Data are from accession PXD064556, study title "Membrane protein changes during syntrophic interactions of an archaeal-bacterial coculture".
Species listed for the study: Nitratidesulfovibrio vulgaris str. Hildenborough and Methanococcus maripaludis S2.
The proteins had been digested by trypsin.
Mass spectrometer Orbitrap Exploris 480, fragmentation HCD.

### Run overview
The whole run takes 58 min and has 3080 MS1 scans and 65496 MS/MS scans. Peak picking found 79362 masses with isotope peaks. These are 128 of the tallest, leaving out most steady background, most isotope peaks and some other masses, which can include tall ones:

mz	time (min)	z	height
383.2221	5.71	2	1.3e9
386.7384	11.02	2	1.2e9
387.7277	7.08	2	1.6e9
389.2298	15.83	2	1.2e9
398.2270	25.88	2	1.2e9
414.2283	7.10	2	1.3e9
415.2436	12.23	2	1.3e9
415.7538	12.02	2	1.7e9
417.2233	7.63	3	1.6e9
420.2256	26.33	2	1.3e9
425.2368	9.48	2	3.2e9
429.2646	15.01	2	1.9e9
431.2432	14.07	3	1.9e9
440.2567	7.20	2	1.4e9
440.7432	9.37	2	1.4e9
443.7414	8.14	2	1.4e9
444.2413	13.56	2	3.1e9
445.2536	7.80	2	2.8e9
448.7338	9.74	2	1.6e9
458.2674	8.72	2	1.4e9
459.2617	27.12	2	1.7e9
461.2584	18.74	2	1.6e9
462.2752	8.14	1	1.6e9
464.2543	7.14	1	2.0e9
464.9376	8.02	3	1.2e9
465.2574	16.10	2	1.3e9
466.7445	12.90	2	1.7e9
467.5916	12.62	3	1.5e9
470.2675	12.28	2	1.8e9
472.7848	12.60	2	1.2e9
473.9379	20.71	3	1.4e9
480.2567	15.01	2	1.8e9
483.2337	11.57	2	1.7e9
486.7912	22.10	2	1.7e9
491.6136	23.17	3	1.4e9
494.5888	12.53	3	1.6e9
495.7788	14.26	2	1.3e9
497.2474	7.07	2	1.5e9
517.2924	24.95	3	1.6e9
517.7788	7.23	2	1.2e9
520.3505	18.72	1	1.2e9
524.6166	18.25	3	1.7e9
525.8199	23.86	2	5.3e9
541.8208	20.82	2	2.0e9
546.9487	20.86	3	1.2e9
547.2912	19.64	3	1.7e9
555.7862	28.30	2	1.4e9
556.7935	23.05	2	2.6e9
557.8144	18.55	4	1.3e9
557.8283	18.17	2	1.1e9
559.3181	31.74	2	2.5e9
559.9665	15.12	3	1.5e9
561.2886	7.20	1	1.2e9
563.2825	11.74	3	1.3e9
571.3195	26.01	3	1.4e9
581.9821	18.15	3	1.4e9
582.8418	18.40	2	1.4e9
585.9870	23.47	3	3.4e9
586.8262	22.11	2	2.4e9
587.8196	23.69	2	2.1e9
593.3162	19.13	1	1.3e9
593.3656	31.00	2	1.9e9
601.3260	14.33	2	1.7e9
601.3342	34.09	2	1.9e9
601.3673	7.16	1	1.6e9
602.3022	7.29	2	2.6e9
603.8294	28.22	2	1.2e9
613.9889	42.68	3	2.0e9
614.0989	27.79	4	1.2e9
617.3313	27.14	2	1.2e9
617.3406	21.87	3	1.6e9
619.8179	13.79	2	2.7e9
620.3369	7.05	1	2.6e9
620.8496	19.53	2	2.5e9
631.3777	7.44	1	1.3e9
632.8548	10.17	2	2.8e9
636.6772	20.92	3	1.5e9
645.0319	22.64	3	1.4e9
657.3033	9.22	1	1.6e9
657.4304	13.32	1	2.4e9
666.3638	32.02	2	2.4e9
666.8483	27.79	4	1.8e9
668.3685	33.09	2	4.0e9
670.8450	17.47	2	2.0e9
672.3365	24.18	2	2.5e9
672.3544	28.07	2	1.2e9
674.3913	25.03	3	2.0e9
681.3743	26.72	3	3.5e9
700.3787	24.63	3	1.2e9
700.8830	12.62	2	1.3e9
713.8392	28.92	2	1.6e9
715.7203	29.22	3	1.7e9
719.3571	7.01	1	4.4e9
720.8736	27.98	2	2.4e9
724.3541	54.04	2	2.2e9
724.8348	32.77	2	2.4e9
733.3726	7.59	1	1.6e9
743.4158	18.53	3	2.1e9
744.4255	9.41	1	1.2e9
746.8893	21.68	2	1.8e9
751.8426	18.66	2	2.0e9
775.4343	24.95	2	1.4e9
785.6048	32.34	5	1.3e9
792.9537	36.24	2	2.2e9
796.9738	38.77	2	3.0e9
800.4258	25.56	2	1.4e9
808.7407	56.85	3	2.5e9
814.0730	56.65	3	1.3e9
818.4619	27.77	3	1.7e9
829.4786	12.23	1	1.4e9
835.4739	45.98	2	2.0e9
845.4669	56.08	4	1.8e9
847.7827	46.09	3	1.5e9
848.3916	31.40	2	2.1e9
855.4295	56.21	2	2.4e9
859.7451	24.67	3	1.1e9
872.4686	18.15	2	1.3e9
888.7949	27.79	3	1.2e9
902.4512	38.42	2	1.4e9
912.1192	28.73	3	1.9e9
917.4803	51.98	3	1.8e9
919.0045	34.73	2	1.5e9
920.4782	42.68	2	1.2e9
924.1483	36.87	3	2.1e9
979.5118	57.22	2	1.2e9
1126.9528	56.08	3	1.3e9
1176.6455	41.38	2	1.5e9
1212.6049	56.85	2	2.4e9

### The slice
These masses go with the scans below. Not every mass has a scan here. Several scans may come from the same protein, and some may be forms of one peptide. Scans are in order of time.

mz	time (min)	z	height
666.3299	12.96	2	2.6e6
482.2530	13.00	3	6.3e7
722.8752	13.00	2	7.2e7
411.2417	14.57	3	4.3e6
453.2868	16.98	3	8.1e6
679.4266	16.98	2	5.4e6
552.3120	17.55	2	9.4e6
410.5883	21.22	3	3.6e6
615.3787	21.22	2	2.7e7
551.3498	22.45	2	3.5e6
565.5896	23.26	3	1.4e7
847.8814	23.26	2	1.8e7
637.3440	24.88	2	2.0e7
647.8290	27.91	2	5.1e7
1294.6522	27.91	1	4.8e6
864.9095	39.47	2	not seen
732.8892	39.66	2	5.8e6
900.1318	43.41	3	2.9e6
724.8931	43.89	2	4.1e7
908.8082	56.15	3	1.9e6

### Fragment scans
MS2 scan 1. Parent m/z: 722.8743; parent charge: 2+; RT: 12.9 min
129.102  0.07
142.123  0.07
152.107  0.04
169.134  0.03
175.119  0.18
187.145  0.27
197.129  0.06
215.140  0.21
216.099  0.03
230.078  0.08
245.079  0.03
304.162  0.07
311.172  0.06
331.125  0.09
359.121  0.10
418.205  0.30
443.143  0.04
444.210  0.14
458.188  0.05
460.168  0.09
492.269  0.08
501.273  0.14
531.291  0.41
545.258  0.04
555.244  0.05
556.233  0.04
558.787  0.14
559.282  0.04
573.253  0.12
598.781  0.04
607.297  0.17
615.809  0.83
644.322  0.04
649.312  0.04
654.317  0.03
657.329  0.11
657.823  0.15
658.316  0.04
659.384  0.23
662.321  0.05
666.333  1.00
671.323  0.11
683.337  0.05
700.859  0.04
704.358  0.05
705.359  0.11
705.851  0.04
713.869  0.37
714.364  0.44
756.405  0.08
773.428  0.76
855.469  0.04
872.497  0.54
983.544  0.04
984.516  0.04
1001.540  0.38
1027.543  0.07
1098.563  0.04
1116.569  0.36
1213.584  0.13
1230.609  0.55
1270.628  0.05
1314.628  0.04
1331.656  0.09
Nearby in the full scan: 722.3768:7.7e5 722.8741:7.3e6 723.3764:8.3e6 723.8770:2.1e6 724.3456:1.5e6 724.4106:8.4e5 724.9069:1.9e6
Call: LTNDEVNKLNER
Estimated probability: 0.99
Protein: Uncharacterized protein (MMP0592, Q6LZN2)
Fragment ions: 666.333 -> y11 2+, 615.809 -> y10 2+, 773.428 -> y6, 1230.609 -> y10, 872.497 -> y7, 714.364 -> p-NH3 2+, 531.291 -> y4, 1001.540 -> y8, 713.869 -> p-H2O 2+, 1116.569 -> y9, 418.205 -> y3, 187.145 -> a2, 659.384 -> y5, 215.140 -> b2, 175.119 -> y1, 607.297 -> y10-NH3 2+, 657.823 -> y11-NH3 2+, 558.787 -> y9 2+, 501.273 -> y8 2+, 444.210 -> b4, 1213.584 -> y10-NH3, 573.253 -> b5, 657.329 -> y11-H2O 2+, 359.121 -> NDE internal, 1331.656 -> y11, 460.168 -> TNDE internal, 331.125 -> TND internal, 492.269 -> y8-H2O 2+, 756.405 -> y6-NH3, 230.078 -> ND internal, 1027.543 -> b9, 304.162 -> y2, 311.172 -> b3-H2O, 197.129 -> b2-H2O, 458.188 -> NDEV internal, 555.244 -> b5-H2O, 1270.628 -> b11, 1314.628 -> y11-NH3, 984.516 -> y8-NH3, 545.258 -> a5, 1098.563 -> y9-H2O, 855.469 -> y7-NH3, 654.317 -> b6-H2O, 216.099 -> TN internal, 245.079 -> DE internal

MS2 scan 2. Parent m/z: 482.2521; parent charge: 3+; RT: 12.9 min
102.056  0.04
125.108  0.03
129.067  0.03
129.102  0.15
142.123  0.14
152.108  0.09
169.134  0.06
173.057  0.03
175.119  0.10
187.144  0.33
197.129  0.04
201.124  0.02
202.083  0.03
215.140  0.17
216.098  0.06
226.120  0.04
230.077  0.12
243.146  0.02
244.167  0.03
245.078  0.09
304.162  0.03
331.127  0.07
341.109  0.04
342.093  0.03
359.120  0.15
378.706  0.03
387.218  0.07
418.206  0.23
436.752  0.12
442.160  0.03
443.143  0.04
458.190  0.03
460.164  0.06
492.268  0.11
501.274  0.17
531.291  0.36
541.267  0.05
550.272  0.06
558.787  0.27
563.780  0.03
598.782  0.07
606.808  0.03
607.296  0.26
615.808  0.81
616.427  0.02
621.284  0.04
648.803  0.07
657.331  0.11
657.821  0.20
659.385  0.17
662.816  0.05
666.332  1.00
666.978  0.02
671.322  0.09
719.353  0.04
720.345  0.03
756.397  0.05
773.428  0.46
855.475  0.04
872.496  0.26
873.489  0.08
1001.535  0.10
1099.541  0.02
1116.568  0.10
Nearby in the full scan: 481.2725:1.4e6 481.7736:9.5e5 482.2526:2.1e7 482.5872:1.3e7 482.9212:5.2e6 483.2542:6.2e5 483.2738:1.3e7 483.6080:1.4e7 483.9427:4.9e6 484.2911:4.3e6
The same neutral mass as scan 1, in a different charge state and at about the same time. Shared peaks include scan 1's y6, y7, y8, y8 2+, y9, y9 2+, y10 2+ and y11 2+.
Call: LTNDEVNKLNER
Estimated probability: 0.99
Protein: Uncharacterized protein (MMP0592, Q6LZN2)
Fragment ions: 666.332 -> y11 2+, 615.808 -> y10 2+, 773.428 -> y6, 531.291 -> y4, 187.144 -> a2, 558.787 -> y9 2+, 872.496 -> y7, 607.296 -> y10-NH3 2+, 418.206 -> y3, 657.821 -> y11-NH3 2+, 501.274 -> y8 2+, 215.140 -> b2, 659.385 -> y5, 359.120 -> NDE internal, 230.077 -> ND internal, 436.752 -> y7 2+, 492.268 -> y8-H2O 2+, 657.331 -> y11-H2O 2+, 175.119 -> y1, 1116.568 -> y9, 1001.535 -> y8, 245.078 -> DE internal, 387.218 -> y6 2+, 331.127 -> TND internal, 216.098 -> TN internal, 550.272 -> y9-NH3 2+, 756.397 -> y6-NH3, 855.475 -> y7-NH3, 197.129 -> b2-H2O, 102.056 -> imm. E, 341.109 -> NDE-H2O internal, 202.083 -> ND-CO internal, 606.808 -> y10-H2O 2+, 378.706 -> y6-NH3 2+, 304.162 -> y2, 458.190 -> NDEV internal, 243.146 -> NK internal, 1099.541 -> y9-NH3

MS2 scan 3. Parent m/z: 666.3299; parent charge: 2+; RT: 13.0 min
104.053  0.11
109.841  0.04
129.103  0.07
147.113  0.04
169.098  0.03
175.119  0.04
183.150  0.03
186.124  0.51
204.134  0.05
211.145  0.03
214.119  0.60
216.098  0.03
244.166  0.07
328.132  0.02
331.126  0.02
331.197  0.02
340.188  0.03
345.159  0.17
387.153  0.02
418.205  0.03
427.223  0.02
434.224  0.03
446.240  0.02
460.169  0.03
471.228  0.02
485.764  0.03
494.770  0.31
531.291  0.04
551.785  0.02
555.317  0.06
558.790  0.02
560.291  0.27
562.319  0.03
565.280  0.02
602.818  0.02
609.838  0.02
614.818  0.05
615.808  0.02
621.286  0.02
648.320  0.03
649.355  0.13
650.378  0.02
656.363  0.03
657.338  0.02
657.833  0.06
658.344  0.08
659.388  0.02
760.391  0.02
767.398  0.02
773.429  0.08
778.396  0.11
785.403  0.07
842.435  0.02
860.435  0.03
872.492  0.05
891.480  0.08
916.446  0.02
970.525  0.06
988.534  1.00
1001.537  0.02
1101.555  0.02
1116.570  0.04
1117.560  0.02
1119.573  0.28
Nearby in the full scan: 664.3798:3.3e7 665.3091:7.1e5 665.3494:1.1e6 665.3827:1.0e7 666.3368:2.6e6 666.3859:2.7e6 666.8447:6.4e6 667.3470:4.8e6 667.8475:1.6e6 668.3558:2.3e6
Against scan 1, the neutral mass is about 113.09 Da lighter. The peaks in common include scan 1's y4, y5, y6, y7, y8, y9, y9 2+ and y10 2+. Moved by the same mass: scan 1's b4 to 331.126 (b3 here), b5 to 460.169 (b4 here).
Call: TNDEVNKLNER
Estimated probability: 0.90
Protein: Uncharacterized protein (MMP0592, Q6LZN2)
Fragment ions: 773.429 -> y6, 872.492 -> y7, 531.291 -> y4, 1116.570 -> y9, 175.119 -> y1, 460.169 -> b4, 216.098 -> b2, 418.205 -> y3, 331.126 -> b3, 615.808 -> y10 2+, 659.388 -> y5, 558.790 -> y9 2+, 1001.537 -> y8

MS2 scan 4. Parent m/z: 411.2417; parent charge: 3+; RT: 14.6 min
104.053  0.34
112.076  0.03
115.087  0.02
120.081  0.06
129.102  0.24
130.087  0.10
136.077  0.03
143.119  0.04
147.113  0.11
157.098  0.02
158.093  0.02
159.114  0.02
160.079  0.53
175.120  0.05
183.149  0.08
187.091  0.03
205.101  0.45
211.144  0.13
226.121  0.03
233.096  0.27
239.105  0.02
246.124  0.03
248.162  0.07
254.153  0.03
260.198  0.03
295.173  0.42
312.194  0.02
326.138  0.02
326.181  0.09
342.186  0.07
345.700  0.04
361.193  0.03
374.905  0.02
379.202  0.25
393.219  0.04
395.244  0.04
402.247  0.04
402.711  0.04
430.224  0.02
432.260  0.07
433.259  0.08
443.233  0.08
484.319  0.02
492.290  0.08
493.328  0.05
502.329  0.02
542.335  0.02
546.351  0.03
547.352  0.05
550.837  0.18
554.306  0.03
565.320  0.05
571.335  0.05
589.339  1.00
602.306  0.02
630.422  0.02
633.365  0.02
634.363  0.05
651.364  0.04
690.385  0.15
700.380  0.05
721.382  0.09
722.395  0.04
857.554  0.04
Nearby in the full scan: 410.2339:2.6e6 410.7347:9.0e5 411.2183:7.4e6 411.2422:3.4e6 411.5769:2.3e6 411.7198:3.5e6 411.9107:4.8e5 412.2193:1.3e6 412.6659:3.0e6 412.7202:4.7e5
Call: MDKNIKEIIK
Estimated probability: 0.99
Protein: Phosphoribosyl-AMP cyclohydrolase (hisI, P62391)
Fragment ions: 104.053 -> imm. M, 129.102 -> y1-H2O, 550.837 -> y9 2+, 147.113 -> y1, 130.087 -> y1-NH3, 493.328 -> y8 2+, 857.554 -> y7, 260.198 -> y2, 430.224 -> b7 2+, 542.335 -> y9-NH3 2+, 602.306 -> b5, 484.319 -> y4-H2O, 630.422 -> y5, 502.329 -> y4
Apparently also in the isolation window: MTPIMTK/2 at m/z 411.22, with 233.096 -> b2, 248.162 -> y2, 379.202 -> y3, 443.233 -> b4, 492.290 -> y4, 589.339 -> y5

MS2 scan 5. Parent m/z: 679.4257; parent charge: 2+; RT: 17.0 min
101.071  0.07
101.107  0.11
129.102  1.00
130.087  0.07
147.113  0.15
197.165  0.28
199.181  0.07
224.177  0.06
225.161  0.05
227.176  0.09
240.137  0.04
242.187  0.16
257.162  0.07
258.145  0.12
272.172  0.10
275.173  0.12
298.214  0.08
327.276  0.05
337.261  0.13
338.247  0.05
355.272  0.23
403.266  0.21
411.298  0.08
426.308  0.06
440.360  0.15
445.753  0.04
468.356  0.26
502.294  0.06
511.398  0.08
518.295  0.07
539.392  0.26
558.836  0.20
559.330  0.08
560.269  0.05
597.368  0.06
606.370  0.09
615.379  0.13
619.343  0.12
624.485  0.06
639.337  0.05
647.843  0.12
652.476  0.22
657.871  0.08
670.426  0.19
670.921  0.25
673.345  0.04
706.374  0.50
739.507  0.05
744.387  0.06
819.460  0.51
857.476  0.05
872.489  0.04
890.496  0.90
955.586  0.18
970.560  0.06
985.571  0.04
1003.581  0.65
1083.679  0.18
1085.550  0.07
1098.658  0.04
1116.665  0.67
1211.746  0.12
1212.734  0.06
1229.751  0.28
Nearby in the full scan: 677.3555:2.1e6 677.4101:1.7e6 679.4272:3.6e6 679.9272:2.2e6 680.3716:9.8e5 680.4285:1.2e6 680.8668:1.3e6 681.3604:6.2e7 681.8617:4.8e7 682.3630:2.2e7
Call: KLLLAISTDKQK
Estimated probability: 0.99
Protein: Phosphoribosyl-AMP cyclohydrolase (hisI, P62391)
Fragment ions: 129.102 -> y1-H2O, 890.496 -> y8, 1116.665 -> y10, 1003.581 -> y9, 819.460 -> y7, 706.374 -> y6, 1229.751 -> y11, 539.392 -> b5, 468.356 -> b4, 355.272 -> b3, 652.476 -> b6, 403.266 -> y3, 558.836 -> y10 2+, 670.426 -> p-H2O 2+, 955.586 -> b9, 1083.679 -> b10, 242.187 -> b2, 440.360 -> a4, 147.113 -> y1, 337.261 -> b3-H2O, 615.379 -> y11 2+, 258.145 -> y2-NH3, 619.343 -> y5, 1211.746 -> b11, 275.173 -> y2, 101.107 -> a1, 606.370 -> b11 2+, 227.176 -> LL internal, 411.298 -> LLLA internal, 511.398 -> a5, 298.214 -> LLA internal, 199.181 -> LL-CO internal, 518.295 -> y4, 101.071 -> imm. Q, 130.087 -> y1-NH3, 257.162 -> y2-H2O, 1212.734 -> y11-NH3, 597.368 -> b11-H2O 2+, 624.485 -> a6, 224.177 -> b2-H2O, 502.294 -> y9 2+, 327.276 -> a3, 225.161 -> b2-NH3, 739.507 -> b7, 338.247 -> b3-NH3, 445.753 -> y8 2+, 872.489 -> y8-H2O, 985.571 -> y9-H2O, 1098.658 -> y10-H2O

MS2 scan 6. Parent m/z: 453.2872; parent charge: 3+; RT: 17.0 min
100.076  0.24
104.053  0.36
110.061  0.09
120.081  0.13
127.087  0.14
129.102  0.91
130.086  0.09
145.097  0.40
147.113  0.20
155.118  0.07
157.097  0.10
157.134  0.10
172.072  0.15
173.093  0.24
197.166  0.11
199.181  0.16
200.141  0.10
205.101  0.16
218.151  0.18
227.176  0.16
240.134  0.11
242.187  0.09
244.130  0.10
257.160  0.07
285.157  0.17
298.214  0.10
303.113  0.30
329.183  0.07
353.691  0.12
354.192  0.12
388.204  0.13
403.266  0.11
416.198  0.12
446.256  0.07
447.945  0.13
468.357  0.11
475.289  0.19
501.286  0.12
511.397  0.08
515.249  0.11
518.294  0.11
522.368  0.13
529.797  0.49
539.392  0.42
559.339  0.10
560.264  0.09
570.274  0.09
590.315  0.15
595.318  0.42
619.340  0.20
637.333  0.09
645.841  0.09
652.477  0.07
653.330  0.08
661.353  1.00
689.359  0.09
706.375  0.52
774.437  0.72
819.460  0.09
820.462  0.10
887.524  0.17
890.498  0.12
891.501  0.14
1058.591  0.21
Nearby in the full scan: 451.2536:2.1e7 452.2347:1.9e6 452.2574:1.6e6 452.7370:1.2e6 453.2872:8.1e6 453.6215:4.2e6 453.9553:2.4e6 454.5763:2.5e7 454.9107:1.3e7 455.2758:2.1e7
The same neutral mass as scan 5, in a different charge state and at about the same time. Shared peaks include that scan's b6, y1, y3, y4, y5, y6, y7 and y8.
Call: KLLLAISTDKQK
Estimated probability: 0.99
Protein: Phosphoribosyl-AMP cyclohydrolase (hisI, P62391)
Fragment ions: 129.102 -> y1-H2O, 706.375 -> y6, 539.392 -> b5, 619.340 -> y5, 147.113 -> y1, 522.368 -> b5-NH3, 890.498 -> y8, 353.691 -> y6 2+, 468.357 -> b4, 518.294 -> y4, 403.266 -> y3, 298.214 -> LLA internal, 130.086 -> y1-NH3, 819.460 -> y7, 242.187 -> b2, 511.397 -> a5, 257.160 -> y2-H2O, 652.477 -> b6

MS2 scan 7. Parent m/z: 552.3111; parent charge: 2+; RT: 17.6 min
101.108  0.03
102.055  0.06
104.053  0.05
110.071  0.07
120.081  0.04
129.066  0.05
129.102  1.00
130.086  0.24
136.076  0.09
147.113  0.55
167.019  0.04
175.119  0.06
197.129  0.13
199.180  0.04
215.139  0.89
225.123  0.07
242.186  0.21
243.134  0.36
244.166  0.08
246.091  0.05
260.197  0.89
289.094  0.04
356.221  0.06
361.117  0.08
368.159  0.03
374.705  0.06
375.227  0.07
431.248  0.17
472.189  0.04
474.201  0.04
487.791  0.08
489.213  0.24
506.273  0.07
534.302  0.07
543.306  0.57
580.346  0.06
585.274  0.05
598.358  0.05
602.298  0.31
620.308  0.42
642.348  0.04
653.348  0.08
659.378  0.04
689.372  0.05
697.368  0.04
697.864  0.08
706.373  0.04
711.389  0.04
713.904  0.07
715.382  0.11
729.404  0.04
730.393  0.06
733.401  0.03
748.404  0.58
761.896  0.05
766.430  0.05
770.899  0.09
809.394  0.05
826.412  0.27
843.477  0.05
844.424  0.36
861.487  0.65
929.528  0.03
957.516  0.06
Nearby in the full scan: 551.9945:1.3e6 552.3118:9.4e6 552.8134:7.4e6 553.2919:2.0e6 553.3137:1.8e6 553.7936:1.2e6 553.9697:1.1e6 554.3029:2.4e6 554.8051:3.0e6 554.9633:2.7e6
Call: EIIKNMDLK
Estimated probability: 0.99
Protein: Phosphoribosyl-AMP cyclohydrolase (hisI, P62391)
Fragment ions: 129.102 -> y1-H2O, 215.139 -> a2, 260.197 -> y2, 861.487 -> y7, 748.404 -> y6, 543.306 -> p-H2O 2+, 147.113 -> y1, 620.308 -> y5, 844.424 -> b7, 243.134 -> b2, 602.298 -> y5-H2O, 826.412 -> b7-H2O, 130.086 -> y1-NH3, 489.213 -> KNMD internal, 242.186 -> y2-H2O, 431.248 -> y7 2+, 361.117 -> NMD internal, 487.791 -> y8 2+, 225.123 -> b2-H2O, 375.227 -> y3, 356.221 -> b3, 957.516 -> b8, 374.705 -> y6 2+, 730.393 -> y6-H2O, 102.055 -> a1, 580.346 -> b5-H2O, 843.477 -> y7-H2O, 598.358 -> b5, 246.091 -> NM internal, 104.053 -> imm. M, 711.389 -> b6-H2O, 474.201 -> NMDL internal, 729.404 -> b6, 101.108 -> imm. K

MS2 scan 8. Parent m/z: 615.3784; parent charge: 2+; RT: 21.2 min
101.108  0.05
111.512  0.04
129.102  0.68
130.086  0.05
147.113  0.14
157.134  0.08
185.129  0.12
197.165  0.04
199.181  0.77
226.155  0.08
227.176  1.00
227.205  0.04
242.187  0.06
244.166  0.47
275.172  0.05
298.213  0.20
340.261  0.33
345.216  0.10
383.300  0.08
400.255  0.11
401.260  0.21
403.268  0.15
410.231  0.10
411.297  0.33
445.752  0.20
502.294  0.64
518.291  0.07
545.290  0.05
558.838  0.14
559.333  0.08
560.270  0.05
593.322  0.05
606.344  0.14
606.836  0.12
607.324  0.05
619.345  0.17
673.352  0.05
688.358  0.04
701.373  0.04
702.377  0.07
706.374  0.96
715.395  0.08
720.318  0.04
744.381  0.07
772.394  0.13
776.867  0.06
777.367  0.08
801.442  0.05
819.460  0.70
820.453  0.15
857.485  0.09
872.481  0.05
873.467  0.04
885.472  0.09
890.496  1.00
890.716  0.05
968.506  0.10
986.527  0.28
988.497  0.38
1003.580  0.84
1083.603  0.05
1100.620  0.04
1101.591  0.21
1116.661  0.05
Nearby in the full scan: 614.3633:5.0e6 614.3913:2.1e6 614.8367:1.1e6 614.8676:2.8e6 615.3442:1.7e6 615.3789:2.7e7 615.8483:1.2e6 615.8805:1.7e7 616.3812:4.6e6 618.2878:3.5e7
Relative to scan 5, the neutral mass is about 128.09 Da lighter. Recurring here: that scan's y6, y7, y8, y8 2+, y9, y9 2+, y10 and y10 2+. Moved by the same mass: scan 5's b3 to 227.176 (b2 here), b4 to 340.261 (b3 here), b5 to 411.297 (b4 here).
Call: LLLAISTDKQK
Estimated probability: 0.99
Protein: Phosphoribosyl-AMP cyclohydrolase (hisI, P62391)
Fragment ions: 227.176 -> b2, 890.496 -> y8, 706.374 -> y6, 1003.580 -> y9, 199.181 -> a2, 819.460 -> y7, 129.102 -> y1-H2O, 502.294 -> y9 2+, 340.261 -> b3, 411.297 -> b4, 298.213 -> LLA internal, 445.752 -> y8 2+, 619.345 -> y5, 403.268 -> y3, 147.113 -> y1, 558.838 -> y10 2+, 185.129 -> LA internal, 410.231 -> y7 2+, 383.300 -> a4, 157.134 -> LA-CO internal, 518.291 -> y4, 872.481 -> y8-H2O, 1116.661 -> y10, 801.442 -> y7-H2O, 275.172 -> y2, 101.108 -> imm. K, 130.086 -> y1-NH3, 873.467 -> y8-NH3, 688.358 -> y6-H2O

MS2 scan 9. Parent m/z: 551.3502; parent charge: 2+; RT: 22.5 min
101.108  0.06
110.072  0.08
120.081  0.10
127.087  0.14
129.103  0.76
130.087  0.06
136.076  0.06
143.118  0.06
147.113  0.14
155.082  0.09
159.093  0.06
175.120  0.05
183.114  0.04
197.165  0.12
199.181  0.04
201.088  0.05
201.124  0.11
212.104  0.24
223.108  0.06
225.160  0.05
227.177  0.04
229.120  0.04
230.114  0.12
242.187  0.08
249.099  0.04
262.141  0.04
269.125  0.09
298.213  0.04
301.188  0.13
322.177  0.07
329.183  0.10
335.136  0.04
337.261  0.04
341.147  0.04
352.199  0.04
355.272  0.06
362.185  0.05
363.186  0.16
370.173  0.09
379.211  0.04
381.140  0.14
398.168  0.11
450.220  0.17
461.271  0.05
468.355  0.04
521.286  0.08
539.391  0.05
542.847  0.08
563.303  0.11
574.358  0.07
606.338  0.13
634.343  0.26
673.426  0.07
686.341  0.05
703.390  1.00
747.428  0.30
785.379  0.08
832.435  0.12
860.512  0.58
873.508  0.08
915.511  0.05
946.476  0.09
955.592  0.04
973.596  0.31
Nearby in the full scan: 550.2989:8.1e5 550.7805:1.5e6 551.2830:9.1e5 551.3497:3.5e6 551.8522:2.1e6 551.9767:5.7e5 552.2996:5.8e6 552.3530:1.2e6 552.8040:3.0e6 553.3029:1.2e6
Relative to scan 5, the neutral mass is about 256.15 Da lighter. The peaks in common include that scan's b2, b3, b4, b5, b9 and y1. Shifted by that mass: scan 5's y4 to 262.141 (y2 here), y5 to 363.186 (y3 here), y6 to 450.220 (y4 here), y7 to 563.303 (y5 here), y8 to 634.343 (y6 here).
Call: KLLLAISTDK
Estimated probability: 0.99
Protein: Phosphoribosyl-AMP cyclohydrolase (hisI, P62391)
Fragment ions: 129.103 -> y1-H2O, 860.512 -> y8, 973.596 -> y9, 747.428 -> y7, 634.343 -> y6, 450.220 -> y4, 363.186 -> y3, 147.113 -> y1, 563.303 -> y5, 242.187 -> b2, 355.272 -> b3, 130.087 -> y1-NH3, 101.108 -> a1, 225.160 -> b2-NH3, 539.391 -> b5, 955.592 -> b9, 298.213 -> LLA internal, 468.355 -> b4, 337.261 -> b3-H2O, 262.141 -> y2
Apparently also in the isolation window: EVAEVILNSK/2 at m/z 551.31, with 229.120 -> b2, 461.271 -> y4, 574.358 -> y5, 673.426 -> y6, 873.508 -> y8

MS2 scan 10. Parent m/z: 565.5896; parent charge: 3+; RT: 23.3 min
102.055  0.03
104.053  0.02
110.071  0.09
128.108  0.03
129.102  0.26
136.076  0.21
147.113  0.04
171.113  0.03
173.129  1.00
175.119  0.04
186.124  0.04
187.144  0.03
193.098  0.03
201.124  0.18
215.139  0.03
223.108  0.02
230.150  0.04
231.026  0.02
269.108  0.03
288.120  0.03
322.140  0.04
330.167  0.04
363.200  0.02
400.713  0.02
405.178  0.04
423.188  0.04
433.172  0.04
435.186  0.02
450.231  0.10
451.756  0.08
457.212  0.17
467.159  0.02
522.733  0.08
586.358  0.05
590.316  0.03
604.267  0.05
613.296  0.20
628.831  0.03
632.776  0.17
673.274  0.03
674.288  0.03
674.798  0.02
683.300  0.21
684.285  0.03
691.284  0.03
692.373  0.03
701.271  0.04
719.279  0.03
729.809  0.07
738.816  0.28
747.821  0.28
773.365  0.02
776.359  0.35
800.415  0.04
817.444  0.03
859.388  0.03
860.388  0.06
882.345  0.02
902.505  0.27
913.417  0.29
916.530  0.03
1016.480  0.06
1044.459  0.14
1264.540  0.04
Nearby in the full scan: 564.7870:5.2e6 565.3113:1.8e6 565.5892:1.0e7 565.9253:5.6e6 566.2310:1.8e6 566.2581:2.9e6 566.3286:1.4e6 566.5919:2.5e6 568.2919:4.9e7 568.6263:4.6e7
Call: SIETGYMHYYSTSR
Estimated probability: 0.99
Protein: Phosphoribosyl-AMP cyclohydrolase (hisI, P62391)
Fragment ions: 173.129 -> a2, 776.359 -> y6, 913.417 -> y7, 738.816 -> y12-H2O 2+, 747.821 -> y12 2+, 683.300 -> y11 2+, 136.076 -> imm. Y, 613.296 -> y5, 201.124 -> b2, 457.212 -> y7 2+, 632.776 -> y10 2+, 1044.459 -> y8, 450.231 -> y4, 110.071 -> imm. H, 522.733 -> y8 2+, 604.267 -> y9 2+, 322.140 -> TGY internal, 1264.540 -> y10, 175.119 -> y1, 330.167 -> b3, 102.055 -> imm. E, 269.108 -> MH internal, 674.288 -> y11-H2O 2+, 288.120 -> ETG internal, 104.053 -> imm. M, 363.200 -> y3

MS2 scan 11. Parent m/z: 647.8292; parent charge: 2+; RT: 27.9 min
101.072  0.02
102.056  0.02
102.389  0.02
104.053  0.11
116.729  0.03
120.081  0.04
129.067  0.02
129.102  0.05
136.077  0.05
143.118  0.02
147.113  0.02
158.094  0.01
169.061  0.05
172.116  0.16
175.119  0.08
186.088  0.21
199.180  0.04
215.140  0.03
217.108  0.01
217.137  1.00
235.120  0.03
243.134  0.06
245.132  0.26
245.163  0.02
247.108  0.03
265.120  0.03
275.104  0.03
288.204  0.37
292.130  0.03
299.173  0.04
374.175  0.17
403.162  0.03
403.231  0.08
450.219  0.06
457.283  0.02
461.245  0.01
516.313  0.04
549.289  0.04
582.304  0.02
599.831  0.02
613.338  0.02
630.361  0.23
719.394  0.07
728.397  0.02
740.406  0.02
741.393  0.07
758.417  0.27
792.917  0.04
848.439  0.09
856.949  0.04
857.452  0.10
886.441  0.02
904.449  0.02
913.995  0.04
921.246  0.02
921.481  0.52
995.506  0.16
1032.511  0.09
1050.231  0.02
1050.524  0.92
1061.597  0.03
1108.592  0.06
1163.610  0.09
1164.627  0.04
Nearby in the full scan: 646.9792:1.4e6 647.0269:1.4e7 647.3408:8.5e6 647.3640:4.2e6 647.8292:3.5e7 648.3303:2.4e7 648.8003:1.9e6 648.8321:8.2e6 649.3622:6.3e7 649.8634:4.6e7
Call: MIEYQNLDIR
Estimated probability: 0.99
Protein: UPF0210 protein MMP1427 (MMP1427, Q6LXC5) (or a close relative)
Fragment ions: 217.137 -> a2, 1050.524 -> y8, 921.481 -> y7, 288.204 -> y2, 758.417 -> y6, 245.132 -> b2, 630.361 -> y5, 374.175 -> b3, 104.053 -> imm. M, 1032.511 -> y8-H2O, 1163.610 -> y9, 403.231 -> y3, 175.119 -> y1, 741.393 -> y6-NH3, 243.134 -> IE internal, 136.077 -> imm. Y, 516.313 -> y4, 292.130 -> YQ internal, 215.140 -> IE-CO internal, 101.072 -> imm. Q, 904.449 -> y7-NH3, 102.056 -> imm. E, 740.406 -> y6-H2O, 613.338 -> y5-NH3, 582.304 -> y9 2+, 461.245 -> y7 2+, 158.094 -> y1-NH3
Apparently also in the isolation window: GQIFEGIVTSDK/2 at m/z 647.34, with 147.113 -> y1, 186.088 -> b2, 299.173 -> b3, 450.219 -> y4, 549.289 -> y5, 719.394 -> y7, 848.439 -> y8, 995.506 -> y9, 1108.592 -> y10

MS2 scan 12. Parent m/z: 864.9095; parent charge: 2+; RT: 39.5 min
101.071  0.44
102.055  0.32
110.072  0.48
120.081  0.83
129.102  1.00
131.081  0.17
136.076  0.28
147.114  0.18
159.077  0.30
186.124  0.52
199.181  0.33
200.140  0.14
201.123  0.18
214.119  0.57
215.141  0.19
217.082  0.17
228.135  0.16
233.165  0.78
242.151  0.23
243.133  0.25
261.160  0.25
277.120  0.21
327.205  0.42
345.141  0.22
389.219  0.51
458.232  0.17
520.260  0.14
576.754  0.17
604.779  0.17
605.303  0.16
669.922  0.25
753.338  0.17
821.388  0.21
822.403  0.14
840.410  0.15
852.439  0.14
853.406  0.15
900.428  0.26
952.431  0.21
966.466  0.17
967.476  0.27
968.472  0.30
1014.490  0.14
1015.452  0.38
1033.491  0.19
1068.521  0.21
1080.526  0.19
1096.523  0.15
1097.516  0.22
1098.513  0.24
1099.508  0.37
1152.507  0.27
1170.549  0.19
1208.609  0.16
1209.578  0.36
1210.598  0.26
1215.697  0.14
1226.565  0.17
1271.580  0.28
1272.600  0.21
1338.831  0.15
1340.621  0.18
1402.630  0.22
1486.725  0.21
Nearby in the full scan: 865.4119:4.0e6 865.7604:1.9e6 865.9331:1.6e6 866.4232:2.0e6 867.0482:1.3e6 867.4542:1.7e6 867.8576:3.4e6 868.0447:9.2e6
Call: NVLMTAFMSEESLEK
Estimated probability: 0.90
Protein: Phosphoribosyl-AMP cyclohydrolase (hisI, P62391)
Fragment ions: 129.102 -> y1-H2O, 120.081 -> imm. F, 214.119 -> b2, 186.124 -> a2, 327.205 -> b3, 1099.508 -> y9, 102.055 -> imm. E, 1271.580 -> y11, 1152.507 -> y10-H2O, 1402.630 -> y12, 821.388 -> y7, 952.431 -> y8, 1170.549 -> y10, 147.114 -> y1, 605.303 -> y5

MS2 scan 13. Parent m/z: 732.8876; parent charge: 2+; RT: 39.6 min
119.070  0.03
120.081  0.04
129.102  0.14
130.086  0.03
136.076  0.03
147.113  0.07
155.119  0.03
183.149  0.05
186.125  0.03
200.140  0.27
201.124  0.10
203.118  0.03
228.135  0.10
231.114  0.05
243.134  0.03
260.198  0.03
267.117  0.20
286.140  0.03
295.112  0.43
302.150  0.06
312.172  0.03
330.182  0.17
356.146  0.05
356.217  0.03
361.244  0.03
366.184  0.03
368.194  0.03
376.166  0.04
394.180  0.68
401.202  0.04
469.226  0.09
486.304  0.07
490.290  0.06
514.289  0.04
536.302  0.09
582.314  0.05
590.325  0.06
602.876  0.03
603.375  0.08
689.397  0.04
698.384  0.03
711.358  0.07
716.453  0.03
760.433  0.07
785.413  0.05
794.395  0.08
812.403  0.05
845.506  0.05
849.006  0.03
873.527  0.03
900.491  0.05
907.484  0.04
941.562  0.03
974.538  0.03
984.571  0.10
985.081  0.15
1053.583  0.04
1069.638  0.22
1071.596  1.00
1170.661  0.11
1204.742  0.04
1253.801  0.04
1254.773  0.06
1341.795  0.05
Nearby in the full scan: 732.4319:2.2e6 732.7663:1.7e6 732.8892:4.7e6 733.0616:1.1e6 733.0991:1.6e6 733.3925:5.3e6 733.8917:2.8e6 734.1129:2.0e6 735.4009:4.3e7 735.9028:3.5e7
Call: MYVPEEIIETIK
Estimated probability: 0.80
Other contenders: M[Oxidation]FVPEEIIETIK - 0.10
Fragment ions for the first candidate: 1071.596 -> y9, 394.180 -> b3, 295.112 -> b2, 267.117 -> a2, 129.102 -> y1-H2O, 1170.661 -> y10, 536.302 -> y9 2+, 603.375 -> y5, 711.358 -> PEEIIE internal, 147.113 -> y1, 490.290 -> y4, 356.146 -> PEE internal, 582.314 -> PEEII internal, 845.506 -> y7, 376.166 -> b3-H2O, 1053.583 -> y9-H2O, 366.184 -> a3, 974.538 -> y8, 361.244 -> y3, 716.453 -> y6, 260.198 -> y2, 130.086 -> y1-NH3, 243.134 -> EI internal, 136.076 -> imm. Y, 356.217 -> EII internal

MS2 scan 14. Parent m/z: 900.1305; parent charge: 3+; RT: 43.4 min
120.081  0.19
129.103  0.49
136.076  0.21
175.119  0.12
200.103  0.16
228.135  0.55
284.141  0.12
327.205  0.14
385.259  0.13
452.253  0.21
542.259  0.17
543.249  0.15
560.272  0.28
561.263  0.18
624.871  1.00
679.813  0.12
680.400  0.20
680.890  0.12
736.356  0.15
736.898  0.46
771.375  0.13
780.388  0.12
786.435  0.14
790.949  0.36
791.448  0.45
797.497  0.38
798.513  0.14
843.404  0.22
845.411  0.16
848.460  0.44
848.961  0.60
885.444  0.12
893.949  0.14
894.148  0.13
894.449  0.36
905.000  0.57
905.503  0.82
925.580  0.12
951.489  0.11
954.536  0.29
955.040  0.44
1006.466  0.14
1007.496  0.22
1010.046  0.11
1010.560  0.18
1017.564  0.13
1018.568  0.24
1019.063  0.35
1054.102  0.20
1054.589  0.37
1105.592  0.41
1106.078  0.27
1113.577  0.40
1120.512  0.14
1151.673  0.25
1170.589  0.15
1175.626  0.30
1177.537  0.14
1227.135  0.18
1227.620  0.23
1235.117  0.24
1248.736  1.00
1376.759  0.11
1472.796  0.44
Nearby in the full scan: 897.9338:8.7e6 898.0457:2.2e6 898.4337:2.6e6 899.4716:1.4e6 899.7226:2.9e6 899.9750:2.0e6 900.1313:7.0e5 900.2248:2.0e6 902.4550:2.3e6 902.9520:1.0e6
Call: unassigned
Seems to contain ions of: KSENTPWYNGPTLAQVIDGFQPPEKPTTLPLR/4 at m/z 899.47, with 175.119 -> y1, 385.259 -> y3, 560.272 -> b5, 843.404 -> b7, 925.580 -> y8, 1006.466 -> b8, 1120.512 -> b9, 1151.673 -> y10, 1248.736 -> y11

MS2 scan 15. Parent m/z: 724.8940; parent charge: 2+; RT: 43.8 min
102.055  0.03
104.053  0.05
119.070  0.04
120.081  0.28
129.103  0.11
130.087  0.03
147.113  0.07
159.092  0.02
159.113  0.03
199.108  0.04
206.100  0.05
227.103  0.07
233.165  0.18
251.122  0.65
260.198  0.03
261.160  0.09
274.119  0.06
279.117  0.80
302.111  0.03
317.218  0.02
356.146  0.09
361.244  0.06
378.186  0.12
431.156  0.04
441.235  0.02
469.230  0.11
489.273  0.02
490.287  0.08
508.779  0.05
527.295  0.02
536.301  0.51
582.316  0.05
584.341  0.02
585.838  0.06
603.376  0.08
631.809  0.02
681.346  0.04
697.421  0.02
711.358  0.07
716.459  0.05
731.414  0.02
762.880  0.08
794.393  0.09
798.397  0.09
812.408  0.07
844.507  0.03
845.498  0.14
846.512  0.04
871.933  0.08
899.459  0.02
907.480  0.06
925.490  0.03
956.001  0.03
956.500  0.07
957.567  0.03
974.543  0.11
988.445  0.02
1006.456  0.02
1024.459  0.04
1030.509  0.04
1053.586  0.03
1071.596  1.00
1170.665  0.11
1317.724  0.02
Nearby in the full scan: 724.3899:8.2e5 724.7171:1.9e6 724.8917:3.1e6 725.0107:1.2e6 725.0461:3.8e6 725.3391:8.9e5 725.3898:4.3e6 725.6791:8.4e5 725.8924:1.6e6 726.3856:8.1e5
Call: MFVPEEIIETIK
Estimated probability: 0.99
Protein: UPF0210 protein MMP1427 (MMP1427, Q6LXC5)
Fragment ions: 1071.596 -> y9, 279.117 -> b2, 251.122 -> a2, 536.301 -> y9 2+, 120.081 -> imm. F, 845.498 -> y7, 378.186 -> b3, 974.543 -> y8, 129.103 -> y1-H2O, 1170.665 -> y10, 469.230 -> PEEI internal, 356.146 -> PEE internal, 490.287 -> y4, 603.376 -> y5, 711.358 -> PEEIIE internal, 227.103 -> PE internal, 147.113 -> y1, 361.244 -> y3, 585.838 -> y10 2+, 716.459 -> y6, 582.316 -> PEEII internal, 104.053 -> imm. M, 199.108 -> PE-CO internal, 130.087 -> y1-NH3, 1053.586 -> y9-H2O, 102.055 -> imm. E, 260.198 -> y2, 527.295 -> y9-H2O 2+, 1317.724 -> y11

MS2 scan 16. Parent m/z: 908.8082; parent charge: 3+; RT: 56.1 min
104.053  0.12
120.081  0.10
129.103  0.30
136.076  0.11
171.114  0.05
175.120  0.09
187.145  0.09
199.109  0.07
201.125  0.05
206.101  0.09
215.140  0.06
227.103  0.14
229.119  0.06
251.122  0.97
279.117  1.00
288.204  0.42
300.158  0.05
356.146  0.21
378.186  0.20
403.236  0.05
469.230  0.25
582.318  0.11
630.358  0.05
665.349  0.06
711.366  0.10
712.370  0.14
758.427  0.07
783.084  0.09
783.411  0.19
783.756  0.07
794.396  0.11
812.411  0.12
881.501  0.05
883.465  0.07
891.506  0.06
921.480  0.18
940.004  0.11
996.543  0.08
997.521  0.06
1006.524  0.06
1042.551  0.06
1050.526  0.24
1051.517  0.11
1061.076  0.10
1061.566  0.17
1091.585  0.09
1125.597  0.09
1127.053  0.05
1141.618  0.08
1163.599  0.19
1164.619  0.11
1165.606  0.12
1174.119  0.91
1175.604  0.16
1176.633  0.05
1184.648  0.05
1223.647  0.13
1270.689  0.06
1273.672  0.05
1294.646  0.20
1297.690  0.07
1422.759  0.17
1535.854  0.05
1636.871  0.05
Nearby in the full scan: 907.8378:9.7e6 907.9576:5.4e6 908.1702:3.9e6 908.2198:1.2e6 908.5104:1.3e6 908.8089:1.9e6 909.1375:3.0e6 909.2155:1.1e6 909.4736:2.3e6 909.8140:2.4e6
Relative to scan 15, the neutral mass is about 1275.63 Da heavier. Shared peaks include that scan's b2 and b3. Shifted by that mass, divided by the ion's charge: that scan's y1 to 1422.759 (y11 here), y2 to 1535.854 (y12 here), y3 to 1636.871 (y13 here), y9 2+ to 1174.119 (y19 2+ here), y10 2+ to 1223.647 (y20 2+ here).
Call: MFVPEEIIETIKMIEYQNLDIR
Estimated probability: 0.99
Protein: UPF0210 protein MMP1427 (MMP1427, Q6LXC5)
Fragment ions: 279.117 -> b2, 251.122 -> a2, 1174.119 -> y19 2+, 288.204 -> y2, 469.230 -> PEEI internal, 1050.526 -> y8, 356.146 -> PEE internal, 1294.646 -> y10, 378.186 -> b3, 783.411 -> y19 3+ M+1, 1163.599 -> y9, 921.480 -> y7, 1422.759 -> y11, 227.103 -> PE internal, 1223.647 -> y20 2+, 1165.606 -> y19-NH3 2+, 104.053 -> imm. M, 582.318 -> PEEII internal, 940.004 -> y15 2+, 136.076 -> imm. Y, 1061.076 -> y17 2+, 120.081 -> imm. F, 187.145 -> TI-CO internal, 783.084 -> y19 3+, 175.120 -> y1, 1125.597 -> y18 2+, 996.543 -> y16 2+, 758.427 -> y6, 883.465 -> y14 2+, 199.109 -> PE-CO internal, 229.119 -> LD internal, 215.140 -> TI internal, 1535.854 -> y12, 403.236 -> y3, 630.358 -> y5, 1636.871 -> y13, 201.125 -> LD-CO internal

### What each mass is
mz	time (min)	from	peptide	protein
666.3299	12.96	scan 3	TNDEVNKLNER	Uncharacterized protein (Q6LZN2)
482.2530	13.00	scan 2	LTNDEVNKLNER	Uncharacterized protein (Q6LZN2)
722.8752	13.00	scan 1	LTNDEVNKLNER	Uncharacterized protein (Q6LZN2)
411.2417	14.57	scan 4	MDKNIKEIIK	hisI
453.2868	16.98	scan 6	KLLLAISTDKQK	hisI
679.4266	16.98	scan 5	KLLLAISTDKQK	hisI
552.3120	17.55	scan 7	EIIKNMDLK	hisI
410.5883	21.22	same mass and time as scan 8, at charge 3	LLLAISTDKQK	hisI
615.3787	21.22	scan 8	LLLAISTDKQK	hisI
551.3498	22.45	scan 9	KLLLAISTDK	hisI
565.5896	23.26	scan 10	SIETGYMHYYSTSR	hisI
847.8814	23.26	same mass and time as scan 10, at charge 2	SIETGYMHYYSTSR	hisI
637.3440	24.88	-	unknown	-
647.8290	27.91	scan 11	MIEYQNLDIR	MMP1427 (or a close relative)
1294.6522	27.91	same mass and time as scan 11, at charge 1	MIEYQNLDIR	MMP1427 (or a close relative)
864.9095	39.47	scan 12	NVLMTAFMSEESLEK	hisI
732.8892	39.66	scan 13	MYVPEEIIETIK (uncertain)	-
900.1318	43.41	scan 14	unknown	-
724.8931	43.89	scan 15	MFVPEEIIETIK	MMP1427
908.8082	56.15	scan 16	MFVPEEIIETIKMIEYQNLDIR	MMP1427

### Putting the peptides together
- Scans 1, 2 and 3: 2 peptides of Uncharacterized protein (MMP0592, Q6LZN2). These scans cover residues 42-53 of its 60 residues.
- Scans 4, 5, 6, 7, 8, 9, 10 and 12: 7 peptides of Phosphoribosyl-AMP cyclohydrolase (hisI, P62391). These scans cover residues 1-15 and 23-63 of its 129 residues.
- Scans 11, 15 and 16: 3 peptides of UPF0210 protein MMP1427 (MMP1427, Q6LXC5). These scans cover residues 1-22 of its 458 residues. 1 of the peptides could also come from a close relative.